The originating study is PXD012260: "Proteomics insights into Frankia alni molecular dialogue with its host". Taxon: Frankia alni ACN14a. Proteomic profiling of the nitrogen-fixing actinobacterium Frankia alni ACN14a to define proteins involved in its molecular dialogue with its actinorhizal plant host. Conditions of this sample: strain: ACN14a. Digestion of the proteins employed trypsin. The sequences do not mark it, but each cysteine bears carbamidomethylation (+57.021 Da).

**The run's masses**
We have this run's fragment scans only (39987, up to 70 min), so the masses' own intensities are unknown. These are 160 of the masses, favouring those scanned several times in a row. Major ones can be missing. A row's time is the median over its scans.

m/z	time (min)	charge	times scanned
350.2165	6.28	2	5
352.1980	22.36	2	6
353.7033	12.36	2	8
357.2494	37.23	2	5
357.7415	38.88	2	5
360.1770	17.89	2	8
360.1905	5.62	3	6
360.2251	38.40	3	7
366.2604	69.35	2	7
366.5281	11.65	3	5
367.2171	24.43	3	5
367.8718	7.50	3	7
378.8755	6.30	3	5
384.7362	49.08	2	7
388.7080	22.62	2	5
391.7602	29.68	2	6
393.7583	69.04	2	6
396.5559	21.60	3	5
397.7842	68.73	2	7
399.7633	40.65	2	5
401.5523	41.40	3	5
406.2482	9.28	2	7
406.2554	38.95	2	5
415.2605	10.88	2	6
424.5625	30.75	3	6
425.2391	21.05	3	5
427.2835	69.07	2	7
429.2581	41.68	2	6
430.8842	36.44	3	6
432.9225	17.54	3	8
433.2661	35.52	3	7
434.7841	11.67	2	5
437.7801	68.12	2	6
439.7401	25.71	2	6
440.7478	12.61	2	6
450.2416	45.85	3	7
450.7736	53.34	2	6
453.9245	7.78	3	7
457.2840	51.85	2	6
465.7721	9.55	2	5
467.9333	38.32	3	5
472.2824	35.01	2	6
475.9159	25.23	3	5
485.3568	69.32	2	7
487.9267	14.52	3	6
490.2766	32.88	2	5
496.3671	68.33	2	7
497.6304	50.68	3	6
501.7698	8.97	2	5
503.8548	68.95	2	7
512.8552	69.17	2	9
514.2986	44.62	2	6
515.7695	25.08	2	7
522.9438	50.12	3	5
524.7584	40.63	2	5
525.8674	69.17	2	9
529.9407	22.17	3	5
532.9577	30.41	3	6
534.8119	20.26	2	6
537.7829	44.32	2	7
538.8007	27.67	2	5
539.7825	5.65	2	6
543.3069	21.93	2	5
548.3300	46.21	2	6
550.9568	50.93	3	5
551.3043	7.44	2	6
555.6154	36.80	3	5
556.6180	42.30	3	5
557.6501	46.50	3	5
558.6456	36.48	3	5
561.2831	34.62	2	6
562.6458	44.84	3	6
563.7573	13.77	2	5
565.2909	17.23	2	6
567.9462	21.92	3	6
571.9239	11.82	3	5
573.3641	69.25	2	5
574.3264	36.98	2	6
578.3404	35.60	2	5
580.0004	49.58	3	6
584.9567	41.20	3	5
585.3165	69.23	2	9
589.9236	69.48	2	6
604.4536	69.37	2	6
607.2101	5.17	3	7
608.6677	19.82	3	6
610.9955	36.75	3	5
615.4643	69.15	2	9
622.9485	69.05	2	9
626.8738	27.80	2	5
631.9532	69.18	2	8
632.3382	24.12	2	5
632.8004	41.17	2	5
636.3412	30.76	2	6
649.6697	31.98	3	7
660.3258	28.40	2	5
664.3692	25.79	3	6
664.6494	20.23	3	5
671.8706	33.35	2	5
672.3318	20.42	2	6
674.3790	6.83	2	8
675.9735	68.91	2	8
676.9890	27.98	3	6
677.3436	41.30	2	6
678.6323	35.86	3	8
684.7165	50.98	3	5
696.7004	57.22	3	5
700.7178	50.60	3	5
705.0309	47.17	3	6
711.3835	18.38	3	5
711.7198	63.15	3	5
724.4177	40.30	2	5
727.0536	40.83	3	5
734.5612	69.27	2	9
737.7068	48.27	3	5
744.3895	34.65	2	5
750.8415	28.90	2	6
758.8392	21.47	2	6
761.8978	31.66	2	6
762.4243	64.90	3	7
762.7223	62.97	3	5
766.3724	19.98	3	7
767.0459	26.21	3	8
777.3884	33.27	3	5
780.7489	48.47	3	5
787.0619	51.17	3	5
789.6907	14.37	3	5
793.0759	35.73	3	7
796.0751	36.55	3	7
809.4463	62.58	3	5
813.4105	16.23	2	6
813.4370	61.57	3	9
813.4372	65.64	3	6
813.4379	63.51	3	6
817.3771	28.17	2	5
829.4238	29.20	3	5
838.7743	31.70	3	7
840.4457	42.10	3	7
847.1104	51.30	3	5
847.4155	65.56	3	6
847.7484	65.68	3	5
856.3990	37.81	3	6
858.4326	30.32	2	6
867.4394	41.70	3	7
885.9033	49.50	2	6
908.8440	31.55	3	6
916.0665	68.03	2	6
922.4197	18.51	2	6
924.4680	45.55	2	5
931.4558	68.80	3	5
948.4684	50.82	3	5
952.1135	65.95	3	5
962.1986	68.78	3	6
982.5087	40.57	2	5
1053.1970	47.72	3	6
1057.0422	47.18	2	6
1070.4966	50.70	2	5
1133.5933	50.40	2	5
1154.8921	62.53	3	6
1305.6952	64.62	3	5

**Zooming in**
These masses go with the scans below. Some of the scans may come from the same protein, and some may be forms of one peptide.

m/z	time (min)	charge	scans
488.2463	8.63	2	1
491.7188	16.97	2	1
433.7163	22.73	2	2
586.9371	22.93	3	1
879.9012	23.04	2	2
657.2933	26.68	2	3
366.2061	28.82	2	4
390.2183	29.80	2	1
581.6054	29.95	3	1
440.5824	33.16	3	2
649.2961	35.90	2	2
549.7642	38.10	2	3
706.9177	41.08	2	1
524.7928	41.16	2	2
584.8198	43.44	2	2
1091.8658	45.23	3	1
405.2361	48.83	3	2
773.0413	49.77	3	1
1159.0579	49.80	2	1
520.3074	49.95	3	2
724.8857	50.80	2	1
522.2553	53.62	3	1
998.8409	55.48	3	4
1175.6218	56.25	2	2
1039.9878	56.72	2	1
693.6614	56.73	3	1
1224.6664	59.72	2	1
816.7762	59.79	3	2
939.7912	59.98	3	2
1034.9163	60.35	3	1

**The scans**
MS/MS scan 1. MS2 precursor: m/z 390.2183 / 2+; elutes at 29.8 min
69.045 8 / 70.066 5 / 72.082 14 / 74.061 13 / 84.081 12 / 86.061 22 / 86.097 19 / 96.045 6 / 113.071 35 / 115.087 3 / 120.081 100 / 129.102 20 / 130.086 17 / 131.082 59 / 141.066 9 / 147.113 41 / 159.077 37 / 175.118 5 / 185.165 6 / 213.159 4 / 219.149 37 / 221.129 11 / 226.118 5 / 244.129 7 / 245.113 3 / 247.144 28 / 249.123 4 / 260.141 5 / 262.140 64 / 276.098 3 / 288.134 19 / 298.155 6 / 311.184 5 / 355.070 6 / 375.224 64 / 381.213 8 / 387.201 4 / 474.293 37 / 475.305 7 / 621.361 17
Match: GTFVIDK
Confidence in the match: 99%
Also possible: none in contention
Ion assignments:
immonium V	72.082
immonium T	74.061
immonium K-17	84.081
immonium L/I	86.097
immonium F	120.081
y(1)-18	129.102
y(1)-17	130.086
a(2)	131.082
b(2)-18	141.066
y(1)	147.113
b(2)	159.077
internal VI-28	185.165
internal VI	213.159
internal FV-28	219.149
internal TF-28	221.129
y(2)-18	244.129
y(2)-17	245.113
internal FV	247.144
internal TF	249.123
y(2)	262.140
b(3)-18	288.134
y(5)^2+	311.184
y(3)	375.224
precursor-18^2+	381.213
b(4)-18	387.201
y(4)	474.293
y(5)	621.361

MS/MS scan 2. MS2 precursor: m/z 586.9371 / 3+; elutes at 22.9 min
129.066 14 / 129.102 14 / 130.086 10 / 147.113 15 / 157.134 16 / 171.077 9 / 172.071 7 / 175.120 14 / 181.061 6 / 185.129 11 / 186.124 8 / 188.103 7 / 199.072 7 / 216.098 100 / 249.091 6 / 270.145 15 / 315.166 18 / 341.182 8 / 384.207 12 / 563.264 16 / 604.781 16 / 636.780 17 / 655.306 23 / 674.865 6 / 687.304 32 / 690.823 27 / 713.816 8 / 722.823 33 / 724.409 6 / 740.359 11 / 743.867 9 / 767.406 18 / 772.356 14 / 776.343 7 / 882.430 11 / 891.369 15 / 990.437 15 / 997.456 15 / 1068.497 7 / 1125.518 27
Match: TNVATM(ox)GADDFRSTEK
Confidence in the match: 99%
Also possible: none in contention
Ion assignments:
internal GA	129.066
y(1)-18	129.102
y(1)-17	130.086
y(1)	147.113
a(2)	188.103
b(2)-17	199.072
b(2)	216.098
internal TM(ox)	249.091
b(3)	315.166
y(6)^2+	384.207
y(10)^2+	563.264
y(11)-64^2+	604.781
y(11)^2+	636.780
y(12)-64^2+	655.306
y(12)^2+	687.304
y(13)-64^2+	690.823
y(13)-18^2+	713.816
y(13)^2+	722.823
y(14)-64^2+	740.359
y(6)	767.406
y(14)^2+	772.356
y(7)	882.430
y(8)	997.456
y(9)	1068.497
y(10)	1125.518

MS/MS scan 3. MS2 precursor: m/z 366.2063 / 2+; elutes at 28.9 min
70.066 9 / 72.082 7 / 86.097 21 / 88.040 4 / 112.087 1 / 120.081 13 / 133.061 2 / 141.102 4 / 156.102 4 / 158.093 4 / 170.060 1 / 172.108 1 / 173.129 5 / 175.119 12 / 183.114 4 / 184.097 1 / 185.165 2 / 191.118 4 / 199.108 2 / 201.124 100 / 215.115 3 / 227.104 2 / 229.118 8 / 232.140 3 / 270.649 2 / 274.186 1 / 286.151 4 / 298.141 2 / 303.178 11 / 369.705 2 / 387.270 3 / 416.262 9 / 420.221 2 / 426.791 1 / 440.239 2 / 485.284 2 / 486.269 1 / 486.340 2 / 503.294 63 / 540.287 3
Match: DISLAGR
Confidence in the match: 99%
Also possible: none in contention
Ion assignments:
immonium L/I	86.097
a(1)	88.040
immonium R-17	112.087
y(1)-17	158.093
y(1)	175.119
a(2)	201.124
y(2)-17	215.115
b(2)	229.118
y(2)	232.140
y(3)-17	286.151
b(3)-18	298.141
y(3)	303.178
y(4)	416.262
y(5)-18	485.284
y(5)-17	486.269
y(5)	503.294

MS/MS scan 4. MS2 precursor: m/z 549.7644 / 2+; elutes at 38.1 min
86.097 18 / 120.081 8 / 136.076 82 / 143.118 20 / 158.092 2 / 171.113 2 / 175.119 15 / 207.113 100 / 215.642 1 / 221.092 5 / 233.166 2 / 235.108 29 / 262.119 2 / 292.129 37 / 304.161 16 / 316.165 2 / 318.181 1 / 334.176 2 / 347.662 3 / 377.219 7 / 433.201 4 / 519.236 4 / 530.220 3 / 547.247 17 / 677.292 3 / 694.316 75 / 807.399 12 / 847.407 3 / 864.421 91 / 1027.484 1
Match: AYGIFNEER
Confidence in the match: 99%
Also possible: none in contention
Ion assignments:
immonium L/I	86.097
immonium F	120.081
immonium Y	136.076
internal GI-28	143.118
y(1)-17	158.092
internal GI	171.113
y(1)	175.119
a(2)	207.113
internal YG	221.092
b(2)	235.108
internal FN	262.119
b(3)	292.129
y(2)	304.161
internal GIF	318.181
internal YGI	334.176
y(5)^2+	347.662
y(3)	433.201
y(4)-17	530.220
y(4)	547.247
y(5)-17	677.292
y(5)	694.316
y(6)	807.399
y(7)	864.421
y(8)	1027.484

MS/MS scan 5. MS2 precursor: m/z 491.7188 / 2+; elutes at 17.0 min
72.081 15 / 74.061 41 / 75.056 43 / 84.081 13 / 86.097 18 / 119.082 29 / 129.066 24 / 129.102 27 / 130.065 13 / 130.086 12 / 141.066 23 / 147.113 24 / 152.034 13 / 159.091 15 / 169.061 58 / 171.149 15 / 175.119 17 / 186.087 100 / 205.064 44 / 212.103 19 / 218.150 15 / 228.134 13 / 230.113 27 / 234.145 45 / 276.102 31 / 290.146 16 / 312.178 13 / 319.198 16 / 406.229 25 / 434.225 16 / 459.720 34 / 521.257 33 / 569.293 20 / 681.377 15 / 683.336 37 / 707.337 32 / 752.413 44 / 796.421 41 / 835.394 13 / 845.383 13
Match: M(ox)GAWSAESK
Confidence in the match: 99%
Also possible: none in contention
Ion assignments:
immonium K-17	84.081
y(1)-18	129.102
y(1)-17	130.086
b(2)-64	141.066
y(1)	147.113
immonium W	159.091
b(2)	205.064
b(3)-64	212.103
y(2)	234.145
b(3)	276.102
y(4)	434.225
precursor-64^2+	459.720
y(5)	521.257
y(6)	707.337
y(8)	835.394
Further peaks fit a co-eluting peptide: GQLNYSTAK/2 at m/z 491.25, with b(2) 186.087, y(2) 218.150, y(3) 319.198, y(4) 406.229, y(5) 569.293, y(6) 683.336, y(7) 796.421

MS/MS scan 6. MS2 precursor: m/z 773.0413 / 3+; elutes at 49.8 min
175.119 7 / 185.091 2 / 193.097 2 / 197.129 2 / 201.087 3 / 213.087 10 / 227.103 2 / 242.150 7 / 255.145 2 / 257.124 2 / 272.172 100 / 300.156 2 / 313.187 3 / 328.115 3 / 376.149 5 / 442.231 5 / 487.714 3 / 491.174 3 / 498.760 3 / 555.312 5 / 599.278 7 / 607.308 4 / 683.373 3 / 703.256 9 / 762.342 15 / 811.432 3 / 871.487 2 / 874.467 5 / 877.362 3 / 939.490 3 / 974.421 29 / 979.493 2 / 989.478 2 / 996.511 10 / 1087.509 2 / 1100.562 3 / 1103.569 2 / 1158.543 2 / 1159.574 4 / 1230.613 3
Match: AAVAELQQQGYALPDYPDDPR
Confidence in the match: 99%
Also possible: none in contention
Ion assignments:
y(1)	175.119
internal PD-28	185.091
internal AE	201.087
internal PD	213.087
b(3)	242.150
y(2)-17	255.145
internal QQ	257.124
y(2)	272.172
internal VAE	300.156
b(4)	313.187
internal PDD	328.115
internal PDY	376.149
b(5)	442.231
y(8)^2+	487.714
internal DYPD	491.174
b(6)	555.312
y(5)	599.278
b(7)	683.373
internal PDYPDD	703.256
y(6)	762.342
b(8)	811.432
y(7)	877.362
b(9)	939.490
y(8)	974.421
b(10)-17	979.493
b(10)	996.511
y(9)	1087.509
y(10)	1158.543
b(11)	1159.574
b(12)	1230.613
Further peaks fit a co-eluting peptide: VYEAIVKGENIPEPGIPESFK/3 at m/z 772.74, with y(5) 607.308, y(8) 874.467, y(10) 1100.562, b(10) 1103.569

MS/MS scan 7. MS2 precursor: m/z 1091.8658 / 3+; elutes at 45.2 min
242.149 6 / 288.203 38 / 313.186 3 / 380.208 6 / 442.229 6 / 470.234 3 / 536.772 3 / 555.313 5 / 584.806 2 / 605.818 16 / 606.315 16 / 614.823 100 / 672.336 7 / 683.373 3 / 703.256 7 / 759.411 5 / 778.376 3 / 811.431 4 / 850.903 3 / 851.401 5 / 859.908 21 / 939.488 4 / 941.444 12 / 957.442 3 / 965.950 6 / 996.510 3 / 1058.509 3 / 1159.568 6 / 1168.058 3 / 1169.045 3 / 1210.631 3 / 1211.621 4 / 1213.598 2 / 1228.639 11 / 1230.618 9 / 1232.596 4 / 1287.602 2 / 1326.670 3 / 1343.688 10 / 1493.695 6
Against scan 6, this peptide measures about 956.47 Da heavier. Recurring here: that scan's b(5), b(6), b(7), b(8), b(9), b(10), b(11) and b(12). Shifted by that mass, divided by the ion's charge: that scan's y(2) to 1228.639 (y(10) here), y(8)^2+ to 965.950 (y(16)^2+ here).
Match: AAVAELQQQGYALPDYPDDPRTDAERDIR
Confidence in the match: 99%
Also possible: none in contention
Ion assignments:
b(3)	242.149
y(2)	288.203
b(4)	313.186
y(6)^2+	380.208
b(5)	442.229
internal DPRT	470.234
b(6)	555.313
y(10)-18^2+	605.818
y(10)-17^2+	606.315
y(10)^2+	614.823
y(11)^2+	672.336
b(7)	683.373
internal PDYPDD	703.256
y(6)	759.411
y(13)^2+	778.376
b(8)	811.431
y(14)-18^2+	850.903
y(14)-17^2+	851.401
y(14)^2+	859.908
b(9)	939.488
y(16)-17^2+	957.442
y(16)^2+	965.950
b(10)	996.510
b(11)	1159.568
y(20)^2+	1168.058
y(10)-18	1210.631
y(10)-17	1211.621
y(10)	1228.639
b(12)	1230.618
y(22)-17^2+	1287.602
b(13)-17	1326.670
b(13)	1343.688
b(27)^2+	1493.695

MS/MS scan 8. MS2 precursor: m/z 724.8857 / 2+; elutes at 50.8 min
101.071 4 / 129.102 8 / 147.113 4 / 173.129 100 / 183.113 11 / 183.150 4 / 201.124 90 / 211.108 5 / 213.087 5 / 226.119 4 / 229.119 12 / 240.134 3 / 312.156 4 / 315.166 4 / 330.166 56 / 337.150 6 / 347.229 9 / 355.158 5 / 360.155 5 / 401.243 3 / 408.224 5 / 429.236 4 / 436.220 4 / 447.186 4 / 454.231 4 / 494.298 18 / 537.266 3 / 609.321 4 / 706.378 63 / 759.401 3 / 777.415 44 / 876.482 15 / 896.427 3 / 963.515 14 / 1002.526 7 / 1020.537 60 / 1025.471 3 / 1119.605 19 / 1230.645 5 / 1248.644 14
Match: TVEVGSVAPDFSLK
Confidence in the match: 99%
Also possible: none in contention
Ion assignments:
y(1)-18	129.102
y(1)	147.113
a(2)	173.129
b(2)-18	183.113
b(2)	201.124
internal VE-18	211.108
internal PD	213.087
internal VE	229.119
b(3)-18	312.156
internal GSVA	315.166
b(3)	330.166
y(3)	347.229
internal PDF	360.155
a(4)	401.243
b(4)	429.236
internal PDFS	447.186
y(4)	494.298
y(5)	609.321
y(6)	706.378
y(7)-18	759.401
y(7)	777.415
y(8)	876.482
y(9)	963.515
y(10)-18	1002.526
y(10)	1020.537
y(11)	1119.605
y(12)-18	1230.645
y(12)	1248.644

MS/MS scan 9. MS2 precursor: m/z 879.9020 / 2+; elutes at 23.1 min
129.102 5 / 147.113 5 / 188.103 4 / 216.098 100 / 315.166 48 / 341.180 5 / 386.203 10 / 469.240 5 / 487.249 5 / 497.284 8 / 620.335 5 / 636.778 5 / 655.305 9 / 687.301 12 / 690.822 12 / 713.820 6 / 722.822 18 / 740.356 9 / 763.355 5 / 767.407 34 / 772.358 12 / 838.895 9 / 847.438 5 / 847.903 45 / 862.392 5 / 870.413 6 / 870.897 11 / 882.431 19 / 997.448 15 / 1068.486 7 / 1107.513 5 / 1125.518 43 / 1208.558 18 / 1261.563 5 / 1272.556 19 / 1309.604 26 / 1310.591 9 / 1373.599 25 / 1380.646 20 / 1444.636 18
The same neutral mass as scan 2, in a different charge state and at about the same time. The peaks in common include that scan's y(7), y(8), y(9), y(10), y(11)^2+, y(12)^2+, y(13)^2+ and y(14)^2+.
Match: TNVATM(ox)GADDFRSTEK
Confidence in the match: 99%
Also possible: none in contention
Ion assignments:
y(1)-18	129.102
y(1)	147.113
a(2)	188.103
b(2)	216.098
b(3)	315.166
b(4)	386.203
b(5)-18	469.240
b(5)	487.249
y(5)	620.335
y(11)^2+	636.778
y(12)-64^2+	655.305
y(12)^2+	687.301
y(13)-64^2+	690.822
y(13)-18^2+	713.820
y(13)^2+	722.822
y(14)-64^2+	740.356
y(14)-18^2+	763.355
y(6)	767.407
y(14)^2+	772.358
precursor-64^2+	847.903
precursor-18^2+	870.897
y(7)	882.431
y(8)	997.448
y(9)	1068.486
y(10)-18	1107.513
y(10)	1125.518
y(11)-64	1208.558
y(11)	1272.556
y(12)-64	1309.604
y(12)	1373.599
y(13)-64	1380.646
y(13)	1444.636

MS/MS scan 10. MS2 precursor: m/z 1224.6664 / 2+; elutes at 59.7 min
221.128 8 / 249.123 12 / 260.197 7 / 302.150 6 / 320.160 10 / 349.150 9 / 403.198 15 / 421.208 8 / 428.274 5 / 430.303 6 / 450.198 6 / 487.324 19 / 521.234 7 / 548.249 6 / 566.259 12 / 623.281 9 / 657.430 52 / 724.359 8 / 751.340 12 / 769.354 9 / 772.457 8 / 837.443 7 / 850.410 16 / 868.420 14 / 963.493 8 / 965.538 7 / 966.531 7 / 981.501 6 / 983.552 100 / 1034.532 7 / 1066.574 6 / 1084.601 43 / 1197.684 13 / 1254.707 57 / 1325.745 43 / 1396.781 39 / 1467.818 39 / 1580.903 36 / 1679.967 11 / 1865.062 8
Match: TFATYGQVLAAAGLTPNDGLGGILK
Confidence in the match: 99%
Also possible: none in contention
Ion assignments:
a(2)	221.128
b(2)	249.123
y(2)	260.197
b(3)-18	302.150
b(3)	320.160
internal YGQ	349.150
b(4)-18	403.198
b(4)	421.208
y(4)	430.303
internal TYGQ	450.198
y(5)	487.324
b(5)-18	566.259
b(6)-18	623.281
y(7)	657.430
b(7)-18	751.340
b(7)	769.354
y(8)	772.457
b(8)-18	850.410
b(8)	868.420
b(9)-18	963.493
y(10)-18	965.538
y(10)-17	966.531
b(9)	981.501
y(10)	983.552
b(10)-18	1034.532
y(11)	1084.601
y(12)	1197.684
y(13)	1254.707
y(14)	1325.745
y(15)	1396.781
y(16)	1467.818
y(17)	1580.903
y(18)	1679.967
y(20)	1865.062

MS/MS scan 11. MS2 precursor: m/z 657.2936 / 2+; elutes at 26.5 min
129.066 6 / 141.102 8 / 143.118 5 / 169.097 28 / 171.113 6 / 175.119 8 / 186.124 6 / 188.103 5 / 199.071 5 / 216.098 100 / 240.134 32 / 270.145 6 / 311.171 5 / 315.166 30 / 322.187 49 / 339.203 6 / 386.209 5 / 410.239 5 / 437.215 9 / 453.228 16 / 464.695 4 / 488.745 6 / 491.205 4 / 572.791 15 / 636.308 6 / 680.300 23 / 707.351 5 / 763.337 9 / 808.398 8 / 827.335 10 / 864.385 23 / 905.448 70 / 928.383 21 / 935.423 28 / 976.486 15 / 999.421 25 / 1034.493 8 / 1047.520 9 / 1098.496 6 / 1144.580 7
Against scan 9, this peptide measures about 445.22 Da lighter. Recurring here: scan 9's b(2) and b(3). Shifted by that mass: scan 9's y(5) to 175.119 (y(1) here), y(6) to 322.187 (y(2) here), y(7) to 437.215 (y(3) here), y(10) to 680.300 (y(6) here), y(11) to 827.335 (y(7) here).
Match: TNVATM(ox)GADDFR
Confidence in the match: 99%
Also possible: none in contention
Ion assignments:
internal GA	129.066
y(1)	175.119
a(2)	188.103
b(2)-17	199.071
b(2)	216.098
b(3)	315.166
y(2)	322.187
y(3)	437.215
y(8)^2+	464.695
y(9)-18^2+	491.205
y(6)	680.300
y(7)-64	763.337
y(7)	827.335
y(8)-64	864.385
y(8)	928.383
y(9)-64	935.423
y(9)	999.421
y(10)-64	1034.493
y(10)	1098.496
Further peaks fit a co-eluting peptide: VAPAAPTAYSGGRP/2 at m/z 657.85, with b(2) 171.113, b(4) 339.203, b(5) 410.239, y(6) 636.308, y(7) 707.351, y(8) 808.398, y(9) 905.448, y(10) 976.486, y(11) 1047.520, y(12) 1144.580

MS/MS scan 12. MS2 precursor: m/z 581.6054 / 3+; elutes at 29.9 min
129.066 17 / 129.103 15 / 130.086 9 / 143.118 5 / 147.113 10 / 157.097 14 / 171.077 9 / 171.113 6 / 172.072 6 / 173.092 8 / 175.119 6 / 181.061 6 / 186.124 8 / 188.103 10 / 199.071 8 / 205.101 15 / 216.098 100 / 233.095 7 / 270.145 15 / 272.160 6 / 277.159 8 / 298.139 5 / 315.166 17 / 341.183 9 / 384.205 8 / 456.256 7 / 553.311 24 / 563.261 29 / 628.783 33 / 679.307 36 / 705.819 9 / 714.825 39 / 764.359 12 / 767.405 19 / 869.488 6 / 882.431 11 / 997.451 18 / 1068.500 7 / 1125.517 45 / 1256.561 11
Relative to scan 9, this peptide measures about 16.00 Da lighter. Recurring here: that scan's b(2), b(3), y(1), y(6), y(7), y(8), y(9) and y(10). Moved by the same mass, divided by the ion's charge: that scan's y(11) to 1256.561, y(11)^2+ to 628.783, y(12)^2+ to 679.307, y(13)^2+ to 714.825, y(14)^2+ to 764.359.
Match: TNVATMGADDFRSTEK
Confidence in the match: 99%
Also possible: none in contention
Ion assignments:
internal GA	129.066
y(1)-18	129.103
y(1)-17	130.086
internal VA-28	143.118
y(1)	147.113
internal VA	171.113
internal AT	173.092
a(2)	188.103
b(2)-17	199.071
internal TM-28	205.101
b(2)	216.098
internal TM	233.095
internal VAT	272.160
b(3)-17	298.139
b(3)	315.166
y(6)^2+	384.205
y(10)^2+	563.261
y(11)^2+	628.783
y(12)^2+	679.307
y(13)-18^2+	705.819
y(13)^2+	714.825
y(14)^2+	764.359
y(6)	767.405
y(7)	882.431
y(8)	997.451
y(9)	1068.500
y(10)	1125.517
y(11)	1256.561

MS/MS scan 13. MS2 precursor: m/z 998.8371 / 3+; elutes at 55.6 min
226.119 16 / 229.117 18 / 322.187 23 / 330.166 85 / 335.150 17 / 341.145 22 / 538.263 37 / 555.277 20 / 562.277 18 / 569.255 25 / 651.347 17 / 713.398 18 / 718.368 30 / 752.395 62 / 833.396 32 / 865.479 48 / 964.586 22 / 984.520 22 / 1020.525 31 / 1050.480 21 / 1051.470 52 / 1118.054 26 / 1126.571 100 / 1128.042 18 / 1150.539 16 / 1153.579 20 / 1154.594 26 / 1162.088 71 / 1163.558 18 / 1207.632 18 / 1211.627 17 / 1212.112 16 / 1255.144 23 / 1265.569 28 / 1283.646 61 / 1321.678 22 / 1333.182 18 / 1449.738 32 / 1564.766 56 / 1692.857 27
Match: TVEVGSVAPDFSLKDQNNEVITLSEFR
Confidence in the match: 99%
Also possible: none in contention
Ion assignments:
y(3)^2+	226.119
internal VE	229.117
y(2)	322.187
b(3)	330.166
y(4)	538.263
b(6)-18	555.277
y(5)	651.347
y(6)	752.395
y(7)	865.479
y(17)^2+	1020.525
y(19)-17^2+	1118.054
y(19)^2+	1126.571
y(20)-17^2+	1153.579
y(20)^2+	1162.088
y(10)	1207.632
y(21)^2+	1211.627
y(22)^2+	1255.144
y(23)^2+	1283.646
y(11)	1321.678
y(24)^2+	1333.182
y(12)	1449.738
y(13)	1564.766
y(14)	1692.857

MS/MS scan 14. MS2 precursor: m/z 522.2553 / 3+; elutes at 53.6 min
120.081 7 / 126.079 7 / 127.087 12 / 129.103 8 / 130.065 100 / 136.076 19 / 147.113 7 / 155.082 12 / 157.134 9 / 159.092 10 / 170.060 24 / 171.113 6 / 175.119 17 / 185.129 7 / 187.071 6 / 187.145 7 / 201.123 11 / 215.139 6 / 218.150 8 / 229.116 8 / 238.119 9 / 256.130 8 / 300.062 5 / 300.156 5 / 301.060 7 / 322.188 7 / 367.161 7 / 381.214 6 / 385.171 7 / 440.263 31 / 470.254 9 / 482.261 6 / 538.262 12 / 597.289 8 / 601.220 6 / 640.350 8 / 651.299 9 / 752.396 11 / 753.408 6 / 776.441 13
Compared with scan 13, this peptide measures about 1429.75 Da lighter. Recurring here: that scan's y(2), y(4) and y(6).
Match: DQNNEVITLSEFR
Confidence in the match: 90%
Also possible: none in contention
Ion assignments:
immonium F	120.081
y(1)	175.119
y(2)	322.188
y(4)	538.262
b(5)	601.220
y(6)	752.396

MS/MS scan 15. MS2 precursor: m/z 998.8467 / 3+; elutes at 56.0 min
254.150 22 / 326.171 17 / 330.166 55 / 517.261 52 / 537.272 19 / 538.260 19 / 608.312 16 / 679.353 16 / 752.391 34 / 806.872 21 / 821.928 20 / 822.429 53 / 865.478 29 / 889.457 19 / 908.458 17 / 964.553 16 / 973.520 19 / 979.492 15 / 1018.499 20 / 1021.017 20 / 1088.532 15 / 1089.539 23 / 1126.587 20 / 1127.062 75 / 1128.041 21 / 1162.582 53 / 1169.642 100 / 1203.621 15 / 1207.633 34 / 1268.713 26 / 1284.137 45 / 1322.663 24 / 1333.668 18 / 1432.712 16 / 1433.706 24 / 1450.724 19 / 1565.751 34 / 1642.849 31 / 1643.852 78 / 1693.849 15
The same precursor as scan 13 and at about the same time. Shared peaks include that scan's b(3), y(4), y(6), y(7) and y(10).
Match: TVEVGSVAPDFSLKDQNNEVITLSEFR
Confidence in the match: 90%
Also possible: none in contention
Ion assignments:
b(3)	330.166
y(4)	538.260
y(6)	752.391
b(9)-18	822.429
y(7)	865.478
y(8)	964.553
y(10)	1207.633
y(12)-17	1432.712
y(12)-17 iso1	1433.706
Further peaks fit a co-eluting peptide: SHQLAAASAAAGDFANEIVPVEITLPDGTK/3 at m/z 998.51, with y(5) 517.261, b(6) 608.312, b(7) 679.353, b(10) 908.458, y(9) 973.520, b(11) 979.492, y(11) 1169.642, y(12) 1268.713

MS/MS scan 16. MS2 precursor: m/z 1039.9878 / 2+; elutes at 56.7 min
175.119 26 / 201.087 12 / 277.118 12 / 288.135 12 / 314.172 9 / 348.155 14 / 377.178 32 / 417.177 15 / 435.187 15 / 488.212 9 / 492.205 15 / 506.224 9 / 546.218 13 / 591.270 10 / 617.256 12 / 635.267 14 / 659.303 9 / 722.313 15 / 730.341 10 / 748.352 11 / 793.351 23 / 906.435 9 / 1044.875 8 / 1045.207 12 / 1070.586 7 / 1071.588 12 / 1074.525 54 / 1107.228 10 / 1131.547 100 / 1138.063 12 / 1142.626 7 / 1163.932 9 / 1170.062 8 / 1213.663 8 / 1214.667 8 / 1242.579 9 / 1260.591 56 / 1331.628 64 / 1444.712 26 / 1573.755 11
Match: ASFEAELAEGPALAMVDSDR
Confidence in the match: 99%
Also possible: none in contention
Ion assignments:
y(1)	175.119
internal EA	201.087
internal FE	277.118
b(3)-18	288.135
internal AEL	314.172
internal FEA	348.155
y(3)	377.178
b(4)-18	417.177
b(4)	435.187
b(5)-18	488.212
y(4)	492.205
b(5)	506.224
y(5)	591.270
b(6)-18	617.256
b(6)	635.267
y(6)	722.313
b(7)-18	730.341
b(7)	748.352
y(7)	793.351
y(8)	906.435
y(10)	1074.525
y(11)	1131.547
y(12)-18	1242.579
y(12)	1260.591
y(13)	1331.628
y(14)	1444.712
y(15)	1573.755

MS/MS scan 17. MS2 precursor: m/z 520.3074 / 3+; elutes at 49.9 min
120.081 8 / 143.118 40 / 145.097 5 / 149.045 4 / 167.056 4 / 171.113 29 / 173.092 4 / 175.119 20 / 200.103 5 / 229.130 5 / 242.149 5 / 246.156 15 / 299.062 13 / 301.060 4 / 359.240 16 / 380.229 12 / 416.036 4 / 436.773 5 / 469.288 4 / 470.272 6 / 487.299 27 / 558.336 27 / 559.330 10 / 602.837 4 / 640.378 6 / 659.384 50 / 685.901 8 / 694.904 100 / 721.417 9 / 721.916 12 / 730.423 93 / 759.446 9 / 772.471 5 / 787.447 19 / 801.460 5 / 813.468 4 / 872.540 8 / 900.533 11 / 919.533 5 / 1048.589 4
Match: VAALREFLTAQIAR
Confidence in the match: 99%
Also possible: none in contention
Ion assignments:
immonium F	120.081
a(2)	143.118
internal TA-28	145.097
b(2)	171.113
internal TA	173.092
y(1)	175.119
internal AQ	200.103
y(2)-17	229.130
b(3)	242.149
y(2)	246.156
y(3)	359.240
y(4)-18	469.288
y(4)-17	470.272
y(4)	487.299
y(5)	558.336
b(6)	640.378
y(6)	659.384
y(12)-18^2+	685.901
y(12)^2+	694.904
y(13)-18^2+	721.417
y(13)-17^2+	721.916
y(13)^2+	730.423
y(7)	772.471
b(7)	787.447
a(8)	872.540
b(8)	900.533
y(8)	919.533

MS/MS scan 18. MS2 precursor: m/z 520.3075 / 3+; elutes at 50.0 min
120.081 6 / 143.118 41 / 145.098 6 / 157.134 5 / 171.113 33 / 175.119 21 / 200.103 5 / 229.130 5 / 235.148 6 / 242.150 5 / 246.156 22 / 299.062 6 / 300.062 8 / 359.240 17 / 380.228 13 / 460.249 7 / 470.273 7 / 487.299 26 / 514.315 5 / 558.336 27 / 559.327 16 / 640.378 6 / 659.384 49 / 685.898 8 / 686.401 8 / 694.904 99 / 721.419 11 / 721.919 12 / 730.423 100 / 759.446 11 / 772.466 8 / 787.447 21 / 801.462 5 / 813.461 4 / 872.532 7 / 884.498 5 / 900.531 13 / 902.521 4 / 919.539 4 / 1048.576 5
Same precursor as scan 17 and at about the same time. Recurring here: scan 17's y(3), y(4), y(5), y(6), y(7), y(8), y(12)^2+ and y(13)^2+.
Match: VAALREFLTAQIAR
Confidence in the match: 99%
Also possible: none in contention
Ion assignments:
immonium F	120.081
a(2)	143.118
b(2)	171.113
y(1)	175.119
internal AQ	200.103
y(2)-17	229.130
b(3)	242.150
y(2)	246.156
y(3)	359.240
y(4)-17	470.273
y(4)	487.299
y(5)	558.336
b(6)	640.378
y(6)	659.384
y(12)-18^2+	685.898
y(12)-18^2+ iso1	686.401
y(12)^2+	694.904
y(13)-18^2+	721.419
y(13)-18^2+ iso1	721.919
y(13)^2+	730.423
a(7)	759.446
y(7)	772.466
b(7)	787.447
a(8)	872.532
b(8)	900.531
y(8)	919.539
y(9)	1048.576

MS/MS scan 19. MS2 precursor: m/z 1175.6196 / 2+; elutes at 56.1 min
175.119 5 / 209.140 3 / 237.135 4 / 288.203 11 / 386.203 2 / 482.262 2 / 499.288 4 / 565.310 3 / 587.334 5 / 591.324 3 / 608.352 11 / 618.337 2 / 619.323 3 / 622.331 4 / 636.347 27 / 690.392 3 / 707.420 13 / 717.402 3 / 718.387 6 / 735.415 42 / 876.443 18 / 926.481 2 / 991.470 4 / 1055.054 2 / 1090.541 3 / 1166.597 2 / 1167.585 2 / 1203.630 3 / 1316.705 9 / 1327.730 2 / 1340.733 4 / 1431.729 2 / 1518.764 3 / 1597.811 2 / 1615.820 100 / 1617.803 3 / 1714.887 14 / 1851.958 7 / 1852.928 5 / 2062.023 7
Match: GITNLHVPSDIIVDASMPAMIR
Confidence in the match: 99%
Also possible: none in contention
Ion assignments:
y(1)	175.119
internal HV-28	209.140
internal HV	237.135
y(2)	288.203
b(4)	386.203
b(5)-17	482.262
b(5)	499.288
y(5)	587.334
a(6)	608.352
b(6)-18	618.337
b(6)-17	619.323
b(6)	636.347
a(7)	707.420
b(7)-18	717.402
b(7)	735.415
y(8)	876.443
y(17)^2+	926.481
y(9)	991.470
y(10)	1090.541
y(11)	1203.630
y(12)	1316.705
y(13)	1431.729
y(14)	1518.764
y(15)-18	1597.811
y(15)	1615.820
y(16)	1714.887
y(17)	1851.958

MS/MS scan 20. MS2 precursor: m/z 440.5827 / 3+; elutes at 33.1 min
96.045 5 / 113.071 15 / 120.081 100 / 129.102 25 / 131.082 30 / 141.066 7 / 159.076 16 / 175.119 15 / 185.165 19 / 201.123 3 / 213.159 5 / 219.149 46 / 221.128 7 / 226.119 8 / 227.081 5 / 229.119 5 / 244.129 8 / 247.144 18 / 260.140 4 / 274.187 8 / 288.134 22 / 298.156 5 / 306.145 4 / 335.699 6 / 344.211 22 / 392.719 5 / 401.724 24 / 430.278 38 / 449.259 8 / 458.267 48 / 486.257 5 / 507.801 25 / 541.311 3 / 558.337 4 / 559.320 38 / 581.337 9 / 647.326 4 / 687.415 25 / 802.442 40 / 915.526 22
Compared with scan 1, this peptide measures about 540.30 Da heavier. The peaks in common include scan 1's b(2). Moved by the same mass, divided by the ion's charge: that scan's y(1) to 687.415 (y(6) here), y(2) to 802.442 (y(7) here), y(3) to 915.526 (y(8) here), y(5)^2+ to 581.337 (y(10)^2+ here).
Match: GTFVIDKEGVVR
Confidence in the match: 99%
Also possible: none in contention
Ion assignments:
immonium F	120.081
a(2)	131.082
b(2)-18	141.066
b(2)	159.076
y(1)	175.119
internal VI-28	185.165
internal ID-28	201.123
internal VI	213.159
internal FV-28	219.149
internal ID	229.119
internal DK	244.129
internal FV	247.144
y(2)	274.187
b(3)-18	288.134
b(3)	306.145
y(6)-17^2+	335.699
y(6)^2+	344.211
y(7)-18^2+	392.719
y(7)^2+	401.724
y(4)	430.278
y(8)-18^2+	449.259
y(8)^2+	458.267
internal IDKE	486.257
y(9)^2+	507.801
y(5)-18	541.311
y(5)	559.320
y(10)^2+	581.337
y(6)	687.415
y(7)	802.442
y(8)	915.526

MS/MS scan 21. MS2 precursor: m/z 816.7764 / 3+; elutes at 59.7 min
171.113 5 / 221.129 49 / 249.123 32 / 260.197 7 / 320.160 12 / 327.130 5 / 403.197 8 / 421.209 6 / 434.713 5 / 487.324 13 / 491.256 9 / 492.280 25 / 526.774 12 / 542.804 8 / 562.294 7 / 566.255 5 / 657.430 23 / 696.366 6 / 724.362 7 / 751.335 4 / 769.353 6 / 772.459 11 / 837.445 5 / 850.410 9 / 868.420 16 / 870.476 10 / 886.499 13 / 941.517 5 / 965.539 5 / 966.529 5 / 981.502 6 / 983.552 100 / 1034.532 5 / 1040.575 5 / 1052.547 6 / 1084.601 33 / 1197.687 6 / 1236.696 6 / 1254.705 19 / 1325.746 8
Same neutral mass as scan 10, at another charge and at about the same time. Recurring here: scan 10's y(5), y(7), y(8), y(10), y(11), y(12), y(13) and y(14).
Match: TFATYGQVLAAAGLTPNDGLGGILK
Confidence in the match: 99%
Also possible: none in contention
Ion assignments:
internal GL	171.113
a(2)	221.129
b(2)	249.123
y(2)	260.197
b(3)	320.160
internal PND	327.130
b(4)-18	403.197
b(4)	421.209
y(5)	487.324
y(10)^2+	492.280
y(11)^2+	542.804
b(5)-18	566.255
y(7)	657.430
b(7)-18	751.335
b(7)	769.353
y(8)	772.459
b(8)-18	850.410
b(8)	868.420
y(9)	886.499
y(10)-18	965.539
y(10)-17	966.529
b(9)	981.502
y(10)	983.552
b(10)-18	1034.532
b(10)	1052.547
y(11)	1084.601
y(12)	1197.687
y(13)-18	1236.696
y(13)	1254.705
y(14)	1325.746

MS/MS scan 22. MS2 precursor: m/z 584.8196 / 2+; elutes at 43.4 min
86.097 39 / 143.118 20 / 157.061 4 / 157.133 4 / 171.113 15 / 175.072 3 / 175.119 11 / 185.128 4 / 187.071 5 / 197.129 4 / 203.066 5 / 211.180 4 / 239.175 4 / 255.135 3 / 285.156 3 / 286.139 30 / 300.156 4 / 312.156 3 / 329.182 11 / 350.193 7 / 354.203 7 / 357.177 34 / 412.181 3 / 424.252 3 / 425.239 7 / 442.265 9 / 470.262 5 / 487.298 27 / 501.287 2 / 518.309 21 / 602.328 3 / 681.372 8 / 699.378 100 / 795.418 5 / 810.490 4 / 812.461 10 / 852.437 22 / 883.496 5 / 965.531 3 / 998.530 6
Match: GLDALPDGAAIR
Confidence in the match: 99%
Also possible: none in contention
Ion assignments:
immonium L/I	86.097
a(2)	143.118
internal AL-28	157.133
b(2)	171.113
y(1)	175.119
internal AL	185.128
internal DA	187.071
b(3)	286.139
internal LDA	300.156
a(4)	329.182
y(7)^2+	350.193
b(4)	357.177
internal PDGAA	412.181
a(5)	442.265
b(5)	470.262
y(5)	487.298
y(6)	602.328
y(7)-18	681.372
y(7)	699.378
y(8)	812.461
y(9)	883.496
y(10)	998.530

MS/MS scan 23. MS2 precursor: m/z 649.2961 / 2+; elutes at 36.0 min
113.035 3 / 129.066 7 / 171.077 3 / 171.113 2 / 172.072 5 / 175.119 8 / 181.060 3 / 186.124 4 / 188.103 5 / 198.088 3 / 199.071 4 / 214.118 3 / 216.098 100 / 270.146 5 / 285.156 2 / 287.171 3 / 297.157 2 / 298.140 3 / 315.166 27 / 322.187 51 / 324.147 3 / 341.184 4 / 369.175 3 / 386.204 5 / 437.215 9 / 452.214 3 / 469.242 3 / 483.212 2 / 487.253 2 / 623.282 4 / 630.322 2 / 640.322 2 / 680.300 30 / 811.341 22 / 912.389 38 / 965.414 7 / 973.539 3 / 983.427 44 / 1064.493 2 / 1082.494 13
Compared with scan 11, the neutral mass is about 15.99 Da lighter. The peaks in common include scan 11's b(2), b(3), y(1), y(2), y(3) and y(6). Moved by the same mass: that scan's y(7) to 811.341, y(8) to 912.389, y(9) to 983.427, y(10) to 1082.494.
Match: TNVATMGADDFR
Confidence in the match: 99%
Also possible: none in contention
Ion assignments:
internal GA	129.066
internal VA	171.113
y(1)	175.119
internal NV-28	186.124
a(2)	188.103
b(2)-18	198.088
b(2)-17	199.071
internal NV	214.118
b(2)	216.098
internal NVA	285.156
a(3)	287.171
b(3)-18	297.157
b(3)-17	298.140
b(3)	315.166
y(2)	322.187
b(4)-17	369.175
b(4)	386.204
y(3)	437.215
b(5)-18	469.242
y(9)-18^2+	483.212
b(5)	487.253
y(5)	623.282
y(6)	680.300
y(7)	811.341
y(8)	912.389
y(9)-18	965.414
y(9)	983.427
y(10)-18	1064.493
y(10)	1082.494

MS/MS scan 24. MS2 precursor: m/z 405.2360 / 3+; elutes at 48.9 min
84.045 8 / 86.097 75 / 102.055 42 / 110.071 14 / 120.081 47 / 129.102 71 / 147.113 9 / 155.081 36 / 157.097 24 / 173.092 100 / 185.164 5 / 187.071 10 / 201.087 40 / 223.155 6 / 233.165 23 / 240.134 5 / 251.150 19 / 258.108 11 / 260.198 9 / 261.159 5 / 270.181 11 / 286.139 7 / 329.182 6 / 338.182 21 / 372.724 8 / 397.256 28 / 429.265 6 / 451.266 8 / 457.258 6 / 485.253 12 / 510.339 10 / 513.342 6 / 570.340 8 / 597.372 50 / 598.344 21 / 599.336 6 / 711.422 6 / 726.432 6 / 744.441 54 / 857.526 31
Match: AEGVLFSLHLK
Confidence in the match: 99%
Also possible: none in contention
Ion assignments:
immonium E-18	84.045
immonium L/I	86.097
immonium E	102.055
immonium H	110.071
immonium F	120.081
y(1)-18	129.102
y(1)	147.113
internal GV	157.097
a(2)	173.092
internal EG	187.071
b(2)	201.087
internal LH-28	223.155
internal LF-28	233.165
internal LH	251.150
b(3)	258.108
y(2)	260.198
internal LF	261.159
internal GVL	270.181
internal EGV	286.139
internal SLH	338.182
y(6)^2+	372.724
y(3)	397.256
y(7)^2+	429.265
internal SLHL	451.266
internal FSLH	485.253
y(4)	510.339
y(5)	597.372
y(6)-18	726.432
y(6)	744.441
y(7)	857.526

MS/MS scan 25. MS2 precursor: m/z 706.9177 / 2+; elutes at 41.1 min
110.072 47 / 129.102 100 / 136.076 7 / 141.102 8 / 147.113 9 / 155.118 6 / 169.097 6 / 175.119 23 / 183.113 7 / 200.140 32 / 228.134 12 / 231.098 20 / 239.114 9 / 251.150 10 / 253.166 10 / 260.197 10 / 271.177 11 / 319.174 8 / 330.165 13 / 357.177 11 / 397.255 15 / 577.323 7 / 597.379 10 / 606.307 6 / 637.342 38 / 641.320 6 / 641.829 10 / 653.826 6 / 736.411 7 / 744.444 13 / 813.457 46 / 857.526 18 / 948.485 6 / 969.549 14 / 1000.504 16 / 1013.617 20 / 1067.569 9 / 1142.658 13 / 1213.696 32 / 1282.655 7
Against scan 24, this peptide measures about 199.13 Da heavier. Shared peaks include that scan's y(1), y(2), y(3), y(5), y(6) and y(7).
Match: AKAEGVLFSLHLK
Confidence in the match: 99%
Also possible: none in contention
Ion assignments:
immonium H	110.072
y(1)-18	129.102
y(1)	147.113
b(2)-17	183.113
b(2)	200.140
b(3)-18	253.166
y(2)	260.197
b(3)	271.177
internal AEGV	357.177
y(3)	397.255
b(11)^2+	577.323
y(5)	597.379
y(6)	744.444
y(7)	857.526
y(9)	1013.617
y(10)	1142.658
y(11)	1213.696

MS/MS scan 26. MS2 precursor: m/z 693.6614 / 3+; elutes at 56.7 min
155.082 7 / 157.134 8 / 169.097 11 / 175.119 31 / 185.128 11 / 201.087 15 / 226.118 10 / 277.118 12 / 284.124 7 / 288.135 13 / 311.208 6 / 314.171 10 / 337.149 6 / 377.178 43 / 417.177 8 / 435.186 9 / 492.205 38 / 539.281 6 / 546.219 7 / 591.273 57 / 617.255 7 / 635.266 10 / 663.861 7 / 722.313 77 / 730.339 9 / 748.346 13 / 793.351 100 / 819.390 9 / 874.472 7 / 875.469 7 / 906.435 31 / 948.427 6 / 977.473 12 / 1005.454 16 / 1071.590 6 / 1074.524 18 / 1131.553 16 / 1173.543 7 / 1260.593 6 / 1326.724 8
The same neutral mass as scan 16, at another charge and at about the same time. Recurring here: that scan's y(4), y(5), y(6), y(7), y(8), y(10), y(11) and y(12).
Match: ASFEAELAEGPALAMVDSDR
Confidence in the match: 99%
Also possible: none in contention
Ion assignments:
internal GP	155.082
internal LA-28	157.134
internal PA	169.097
y(1)	175.119
internal LA	185.128
internal EA	201.087
internal GPA	226.118
internal FE	277.118
internal EGP	284.124
b(3)-18	288.135
internal AEL	314.171
y(3)	377.178
b(4)-18	417.177
b(4)	435.186
y(4)	492.205
y(5)	591.273
b(6)-18	617.255
b(6)	635.266
y(6)	722.313
b(7)-18	730.339
b(7)	748.346
y(7)	793.351
b(8)	819.390
y(8)	906.435
b(9)	948.427
y(9)	977.473
b(10)	1005.454
y(10)	1074.524
y(11)	1131.553
b(12)	1173.543
y(12)	1260.593

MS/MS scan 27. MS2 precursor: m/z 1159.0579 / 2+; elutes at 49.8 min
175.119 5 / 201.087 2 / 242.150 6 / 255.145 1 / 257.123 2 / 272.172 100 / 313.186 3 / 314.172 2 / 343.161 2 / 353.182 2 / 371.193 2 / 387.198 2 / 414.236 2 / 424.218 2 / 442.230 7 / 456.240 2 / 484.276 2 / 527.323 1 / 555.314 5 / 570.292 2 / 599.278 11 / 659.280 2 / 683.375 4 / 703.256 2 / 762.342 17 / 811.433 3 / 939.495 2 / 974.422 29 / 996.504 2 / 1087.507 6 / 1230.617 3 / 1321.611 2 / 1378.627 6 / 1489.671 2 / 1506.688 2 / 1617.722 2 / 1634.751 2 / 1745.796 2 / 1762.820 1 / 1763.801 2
The same neutral mass as scan 6, in a different charge state and at about the same time. The peaks in common include that scan's b(10), b(12), y(1), y(2), y(5), y(6), y(8) and y(9).
Match: AAVAELQQQGYALPDYPDDPR
Confidence in the match: 99%
Also possible: none in contention
Ion assignments:
y(1)	175.119
internal AE	201.087
b(3)	242.150
y(2)-17	255.145
internal QQ	257.123
y(2)	272.172
b(4)	313.186
internal AEL	314.172
internal ELQ-18	353.182
internal ELQ	371.193
y(3)	387.198
a(5)	414.236
b(5)-18	424.218
b(5)	442.230
a(6)	527.323
b(6)	555.314
y(5)	599.278
b(7)	683.375
internal PDYPDD	703.256
y(6)	762.342
b(8)	811.433
b(9)	939.495
y(8)	974.422
b(10)	996.504
y(9)	1087.507
b(12)	1230.617
y(11)	1321.611
y(12)	1378.627
y(13)-17	1489.671
y(13)	1506.688
y(14)-17	1617.722
y(14)	1634.751

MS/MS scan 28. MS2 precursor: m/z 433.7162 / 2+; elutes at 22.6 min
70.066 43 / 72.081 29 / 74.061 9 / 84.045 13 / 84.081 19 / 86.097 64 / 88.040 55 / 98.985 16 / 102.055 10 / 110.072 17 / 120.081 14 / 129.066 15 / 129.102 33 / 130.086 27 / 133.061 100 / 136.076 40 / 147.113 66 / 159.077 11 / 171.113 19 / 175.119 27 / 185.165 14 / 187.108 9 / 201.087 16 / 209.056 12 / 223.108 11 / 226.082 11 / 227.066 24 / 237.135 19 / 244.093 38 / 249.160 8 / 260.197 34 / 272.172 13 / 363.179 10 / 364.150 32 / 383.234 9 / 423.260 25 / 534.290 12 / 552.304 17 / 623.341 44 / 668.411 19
Match: DQAEYLK
Confidence in the match: 99%
Also possible: none in contention
Ion assignments:
immonium E-18	84.045
immonium K-17	84.081
immonium L/I	86.097
a(1)	88.040
immonium E	102.055
y(1)-18	129.102
y(1)-17	130.086
immonium Y	136.076
y(1)	147.113
internal AE	201.087
b(2)-18	226.082
b(2)-17	227.066
b(2)	244.093
y(2)	260.197
internal AEY	364.150
y(3)	423.260
y(4)-18	534.290
y(4)	552.304
y(5)	623.341

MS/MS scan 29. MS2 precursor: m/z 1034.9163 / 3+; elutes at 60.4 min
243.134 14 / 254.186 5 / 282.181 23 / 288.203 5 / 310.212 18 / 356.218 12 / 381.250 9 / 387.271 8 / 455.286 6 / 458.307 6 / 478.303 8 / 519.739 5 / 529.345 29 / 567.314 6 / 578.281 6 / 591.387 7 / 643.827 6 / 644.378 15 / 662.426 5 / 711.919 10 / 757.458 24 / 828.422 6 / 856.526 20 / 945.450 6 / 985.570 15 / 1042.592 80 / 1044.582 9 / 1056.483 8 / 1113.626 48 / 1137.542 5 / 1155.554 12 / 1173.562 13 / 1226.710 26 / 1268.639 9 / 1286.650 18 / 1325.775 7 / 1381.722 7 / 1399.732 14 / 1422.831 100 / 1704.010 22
Match: IELVGDDGSTSVLLPALPVLAGEVIDAAVLR
Confidence in the match: 99%
Also possible: none in contention
Ion assignments:
b(2)	243.134
internal LPA	282.181
y(2)	288.203
internal LPV	310.212
b(3)	356.218
internal ALPV	381.250
y(3)	387.271
b(4)	455.286
y(4)	458.307
internal PALPV	478.303
y(5)	529.345
internal PVLAGE	567.314
internal PALPVL	591.387
y(6)	644.378
y(14)^2+	711.919
y(7)	757.458
y(8)	856.526
y(9)	985.570
y(10)	1042.592
b(11)-18	1056.483
y(11)	1113.626
b(12)-18	1155.554
b(12)	1173.562
y(12)	1226.710
b(13)-18	1268.639
b(13)	1286.650
y(13)	1325.775
b(14)-18	1381.722
b(14)	1399.732
y(14)	1422.831
y(17)	1704.010

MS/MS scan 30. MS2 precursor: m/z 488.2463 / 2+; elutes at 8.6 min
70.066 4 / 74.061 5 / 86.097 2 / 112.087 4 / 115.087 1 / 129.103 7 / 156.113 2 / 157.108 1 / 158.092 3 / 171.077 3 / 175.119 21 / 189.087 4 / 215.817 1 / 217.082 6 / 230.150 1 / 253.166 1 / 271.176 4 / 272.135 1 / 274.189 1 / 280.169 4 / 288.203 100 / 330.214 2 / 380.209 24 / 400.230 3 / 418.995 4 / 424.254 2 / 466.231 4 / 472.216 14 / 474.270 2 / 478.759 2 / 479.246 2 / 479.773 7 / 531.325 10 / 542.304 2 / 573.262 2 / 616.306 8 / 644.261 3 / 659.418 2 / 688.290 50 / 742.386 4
Match: TDAERDIR
Confidence in the match: 99%
Also possible: none in contention
Ion assignments:
a(1)	74.061
immonium L/I	86.097
immonium R-17	112.087
y(1)-18	157.108
y(1)-17	158.092
y(1)	175.119
a(2)	189.087
b(2)	217.082
y(2)-17	271.176
internal RD	272.135
y(4)^2+	280.169
y(2)	288.203
y(6)^2+	380.209
internal DAER	472.216
precursor-18^2+	479.246
y(4)-17	542.304
b(5)	573.262
b(6)	688.290
y(6)-17	742.386

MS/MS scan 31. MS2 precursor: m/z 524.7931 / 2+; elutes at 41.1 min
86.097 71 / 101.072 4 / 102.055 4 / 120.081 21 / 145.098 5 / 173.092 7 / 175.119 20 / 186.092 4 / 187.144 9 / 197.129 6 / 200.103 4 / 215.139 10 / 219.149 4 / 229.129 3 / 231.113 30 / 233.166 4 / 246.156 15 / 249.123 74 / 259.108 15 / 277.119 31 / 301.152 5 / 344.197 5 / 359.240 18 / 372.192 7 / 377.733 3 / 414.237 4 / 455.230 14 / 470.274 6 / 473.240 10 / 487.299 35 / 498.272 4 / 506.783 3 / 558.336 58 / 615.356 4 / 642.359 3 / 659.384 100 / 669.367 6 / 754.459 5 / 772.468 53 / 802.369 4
Compared with scan 17, this peptide measures about 510.33 Da lighter. Shared peaks include that scan's y(1), y(2), y(3), y(4), y(5), y(6) and y(7). Moved by the same mass: that scan's b(7) to 277.119 (b(2) here).
Match: EFLTAQIAR
Confidence in the match: 99%
Also possible: none in contention
Ion assignments:
immonium L/I	86.097
immonium Q	101.072
a(1)	102.055
immonium F	120.081
internal TA-28	145.098
internal TA	173.092
y(1)	175.119
internal LT-28	187.144
internal LT-18	197.129
internal AQ	200.103
internal LT	215.139
y(2)-17	229.129
y(2)	246.156
a(2)	249.123
b(2)-18	259.108
b(2)	277.119
internal TAQ	301.152
y(3)	359.240
b(3)-18	372.192
y(7)-18^2+	377.733
internal LTAQ	414.237
y(4)-17	470.274
b(4)-18	473.240
y(4)	487.299
y(5)	558.336
y(6)-17	642.359
y(6)	659.384
y(7)-18	754.459
y(7)	772.468

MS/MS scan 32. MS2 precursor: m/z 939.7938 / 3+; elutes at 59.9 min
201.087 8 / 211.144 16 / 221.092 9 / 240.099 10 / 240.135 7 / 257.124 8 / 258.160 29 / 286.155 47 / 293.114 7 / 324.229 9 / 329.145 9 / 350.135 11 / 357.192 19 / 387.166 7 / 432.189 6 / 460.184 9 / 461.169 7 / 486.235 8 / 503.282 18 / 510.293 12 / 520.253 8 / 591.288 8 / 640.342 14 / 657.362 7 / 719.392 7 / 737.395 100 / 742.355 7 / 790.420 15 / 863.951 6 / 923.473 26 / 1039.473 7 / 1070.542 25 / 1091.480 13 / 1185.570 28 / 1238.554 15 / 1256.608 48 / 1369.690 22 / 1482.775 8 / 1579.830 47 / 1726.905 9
Match: VWAEQQGYEFPLLADFWPHGEVAK
Confidence in the match: 99%
Also possible: none in contention
Ion assignments:
internal AE	201.087
internal PL	211.144
internal GY	221.092
internal QQ	257.124
a(2)	258.160
b(2)	286.155
internal YE	293.114
internal PLL	324.229
internal AEQ	329.145
internal GYE	350.135
b(3)	357.192
internal WAE	387.166
b(4)	486.235
y(5)	503.282
internal PLLAD	510.293
internal PHGEV	520.253
internal PHGEVA	591.288
y(6)	640.342
internal PLLADF	657.362
y(7)	737.395
b(6)	742.355
y(14)^2+	790.420
y(15)^2+	863.951
y(8)	923.473
y(9)	1070.542
b(9)	1091.480
y(10)	1185.570
b(10)	1238.554
y(11)	1256.608
y(12)	1369.690
y(13)	1482.775
y(14)	1579.830
y(15)	1726.905

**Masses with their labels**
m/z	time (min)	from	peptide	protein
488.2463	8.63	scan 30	TDAERDIR	icd
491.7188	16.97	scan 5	M(ox)GAWSAESK	icd
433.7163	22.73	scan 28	DQAEYLK	bcp
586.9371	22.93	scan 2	TNVATM(ox)GADDFRSTEK	icd
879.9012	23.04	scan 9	TNVATM(ox)GADDFRSTEK	icd
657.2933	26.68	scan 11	TNVATM(ox)GADDFR	icd
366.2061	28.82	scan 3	DISLAGR	icd
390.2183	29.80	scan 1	GTFVIDK	bcp
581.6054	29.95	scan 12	TNVATMGADDFRSTEK	icd
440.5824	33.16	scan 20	GTFVIDKEGVVR	bcp
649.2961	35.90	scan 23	TNVATMGADDFR	icd
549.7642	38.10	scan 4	AYGIFNEER	bcp
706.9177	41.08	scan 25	AKAEGVLFSLHLK	icd
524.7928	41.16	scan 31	EFLTAQIAR	icd
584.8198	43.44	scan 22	GLDALPDGAAIR	icd
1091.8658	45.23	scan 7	AAVAELQQQGYALPDYPDDPRTDAERDIR	icd
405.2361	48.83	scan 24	AEGVLFSLHLK	icd
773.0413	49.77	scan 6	AAVAELQQQGYALPDYPDDPR	icd
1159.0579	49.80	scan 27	AAVAELQQQGYALPDYPDDPR	icd
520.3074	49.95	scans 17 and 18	VAALREFLTAQIAR	icd
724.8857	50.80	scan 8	TVEVGSVAPDFSLK	bcp
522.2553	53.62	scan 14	DQNNEVITLSEFR	bcp
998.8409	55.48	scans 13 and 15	TVEVGSVAPDFSLKDQNNEVITLSEFR	bcp
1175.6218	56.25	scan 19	GITNLHVPSDIIVDASMPAMIR	icd
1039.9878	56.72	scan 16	ASFEAELAEGPALAMVDSDR	icd
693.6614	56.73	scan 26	ASFEAELAEGPALAMVDSDR	icd
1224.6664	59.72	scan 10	TFATYGQVLAAAGLTPNDGLGGILK	icd
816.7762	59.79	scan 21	TFATYGQVLAAAGLTPNDGLGGILK	icd
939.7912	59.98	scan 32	VWAEQQGYEFPLLADFWPHGEVAK	bcp
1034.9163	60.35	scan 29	IELVGDDGSTSVLLPALPVLAGEVIDAAVLR	icd

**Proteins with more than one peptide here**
- Scans 1, 4, 8, 13, 14, 15, 20, 28 and 32: 8 peptides of Alkyl hydroperoxide reductase E (bcp, Q0RFQ6). These scans cover residues 2-28, 80-112, 118-129 and 141-147 of its 152 residues.
- Scans 2, 3, 5, 6, 7, 9, 10, 11, 12, 16, 17, 18, 19, 21, 22, 23, 24, 25, 26, 27, 29, 30 and 31: 16 peptides of Isocitrate dehydrogenase [NADP] (icd, Q0RKL6). These scans cover residues 41-47, 95-123, 162-186, 198-255 and 278-356 of its 739 residues.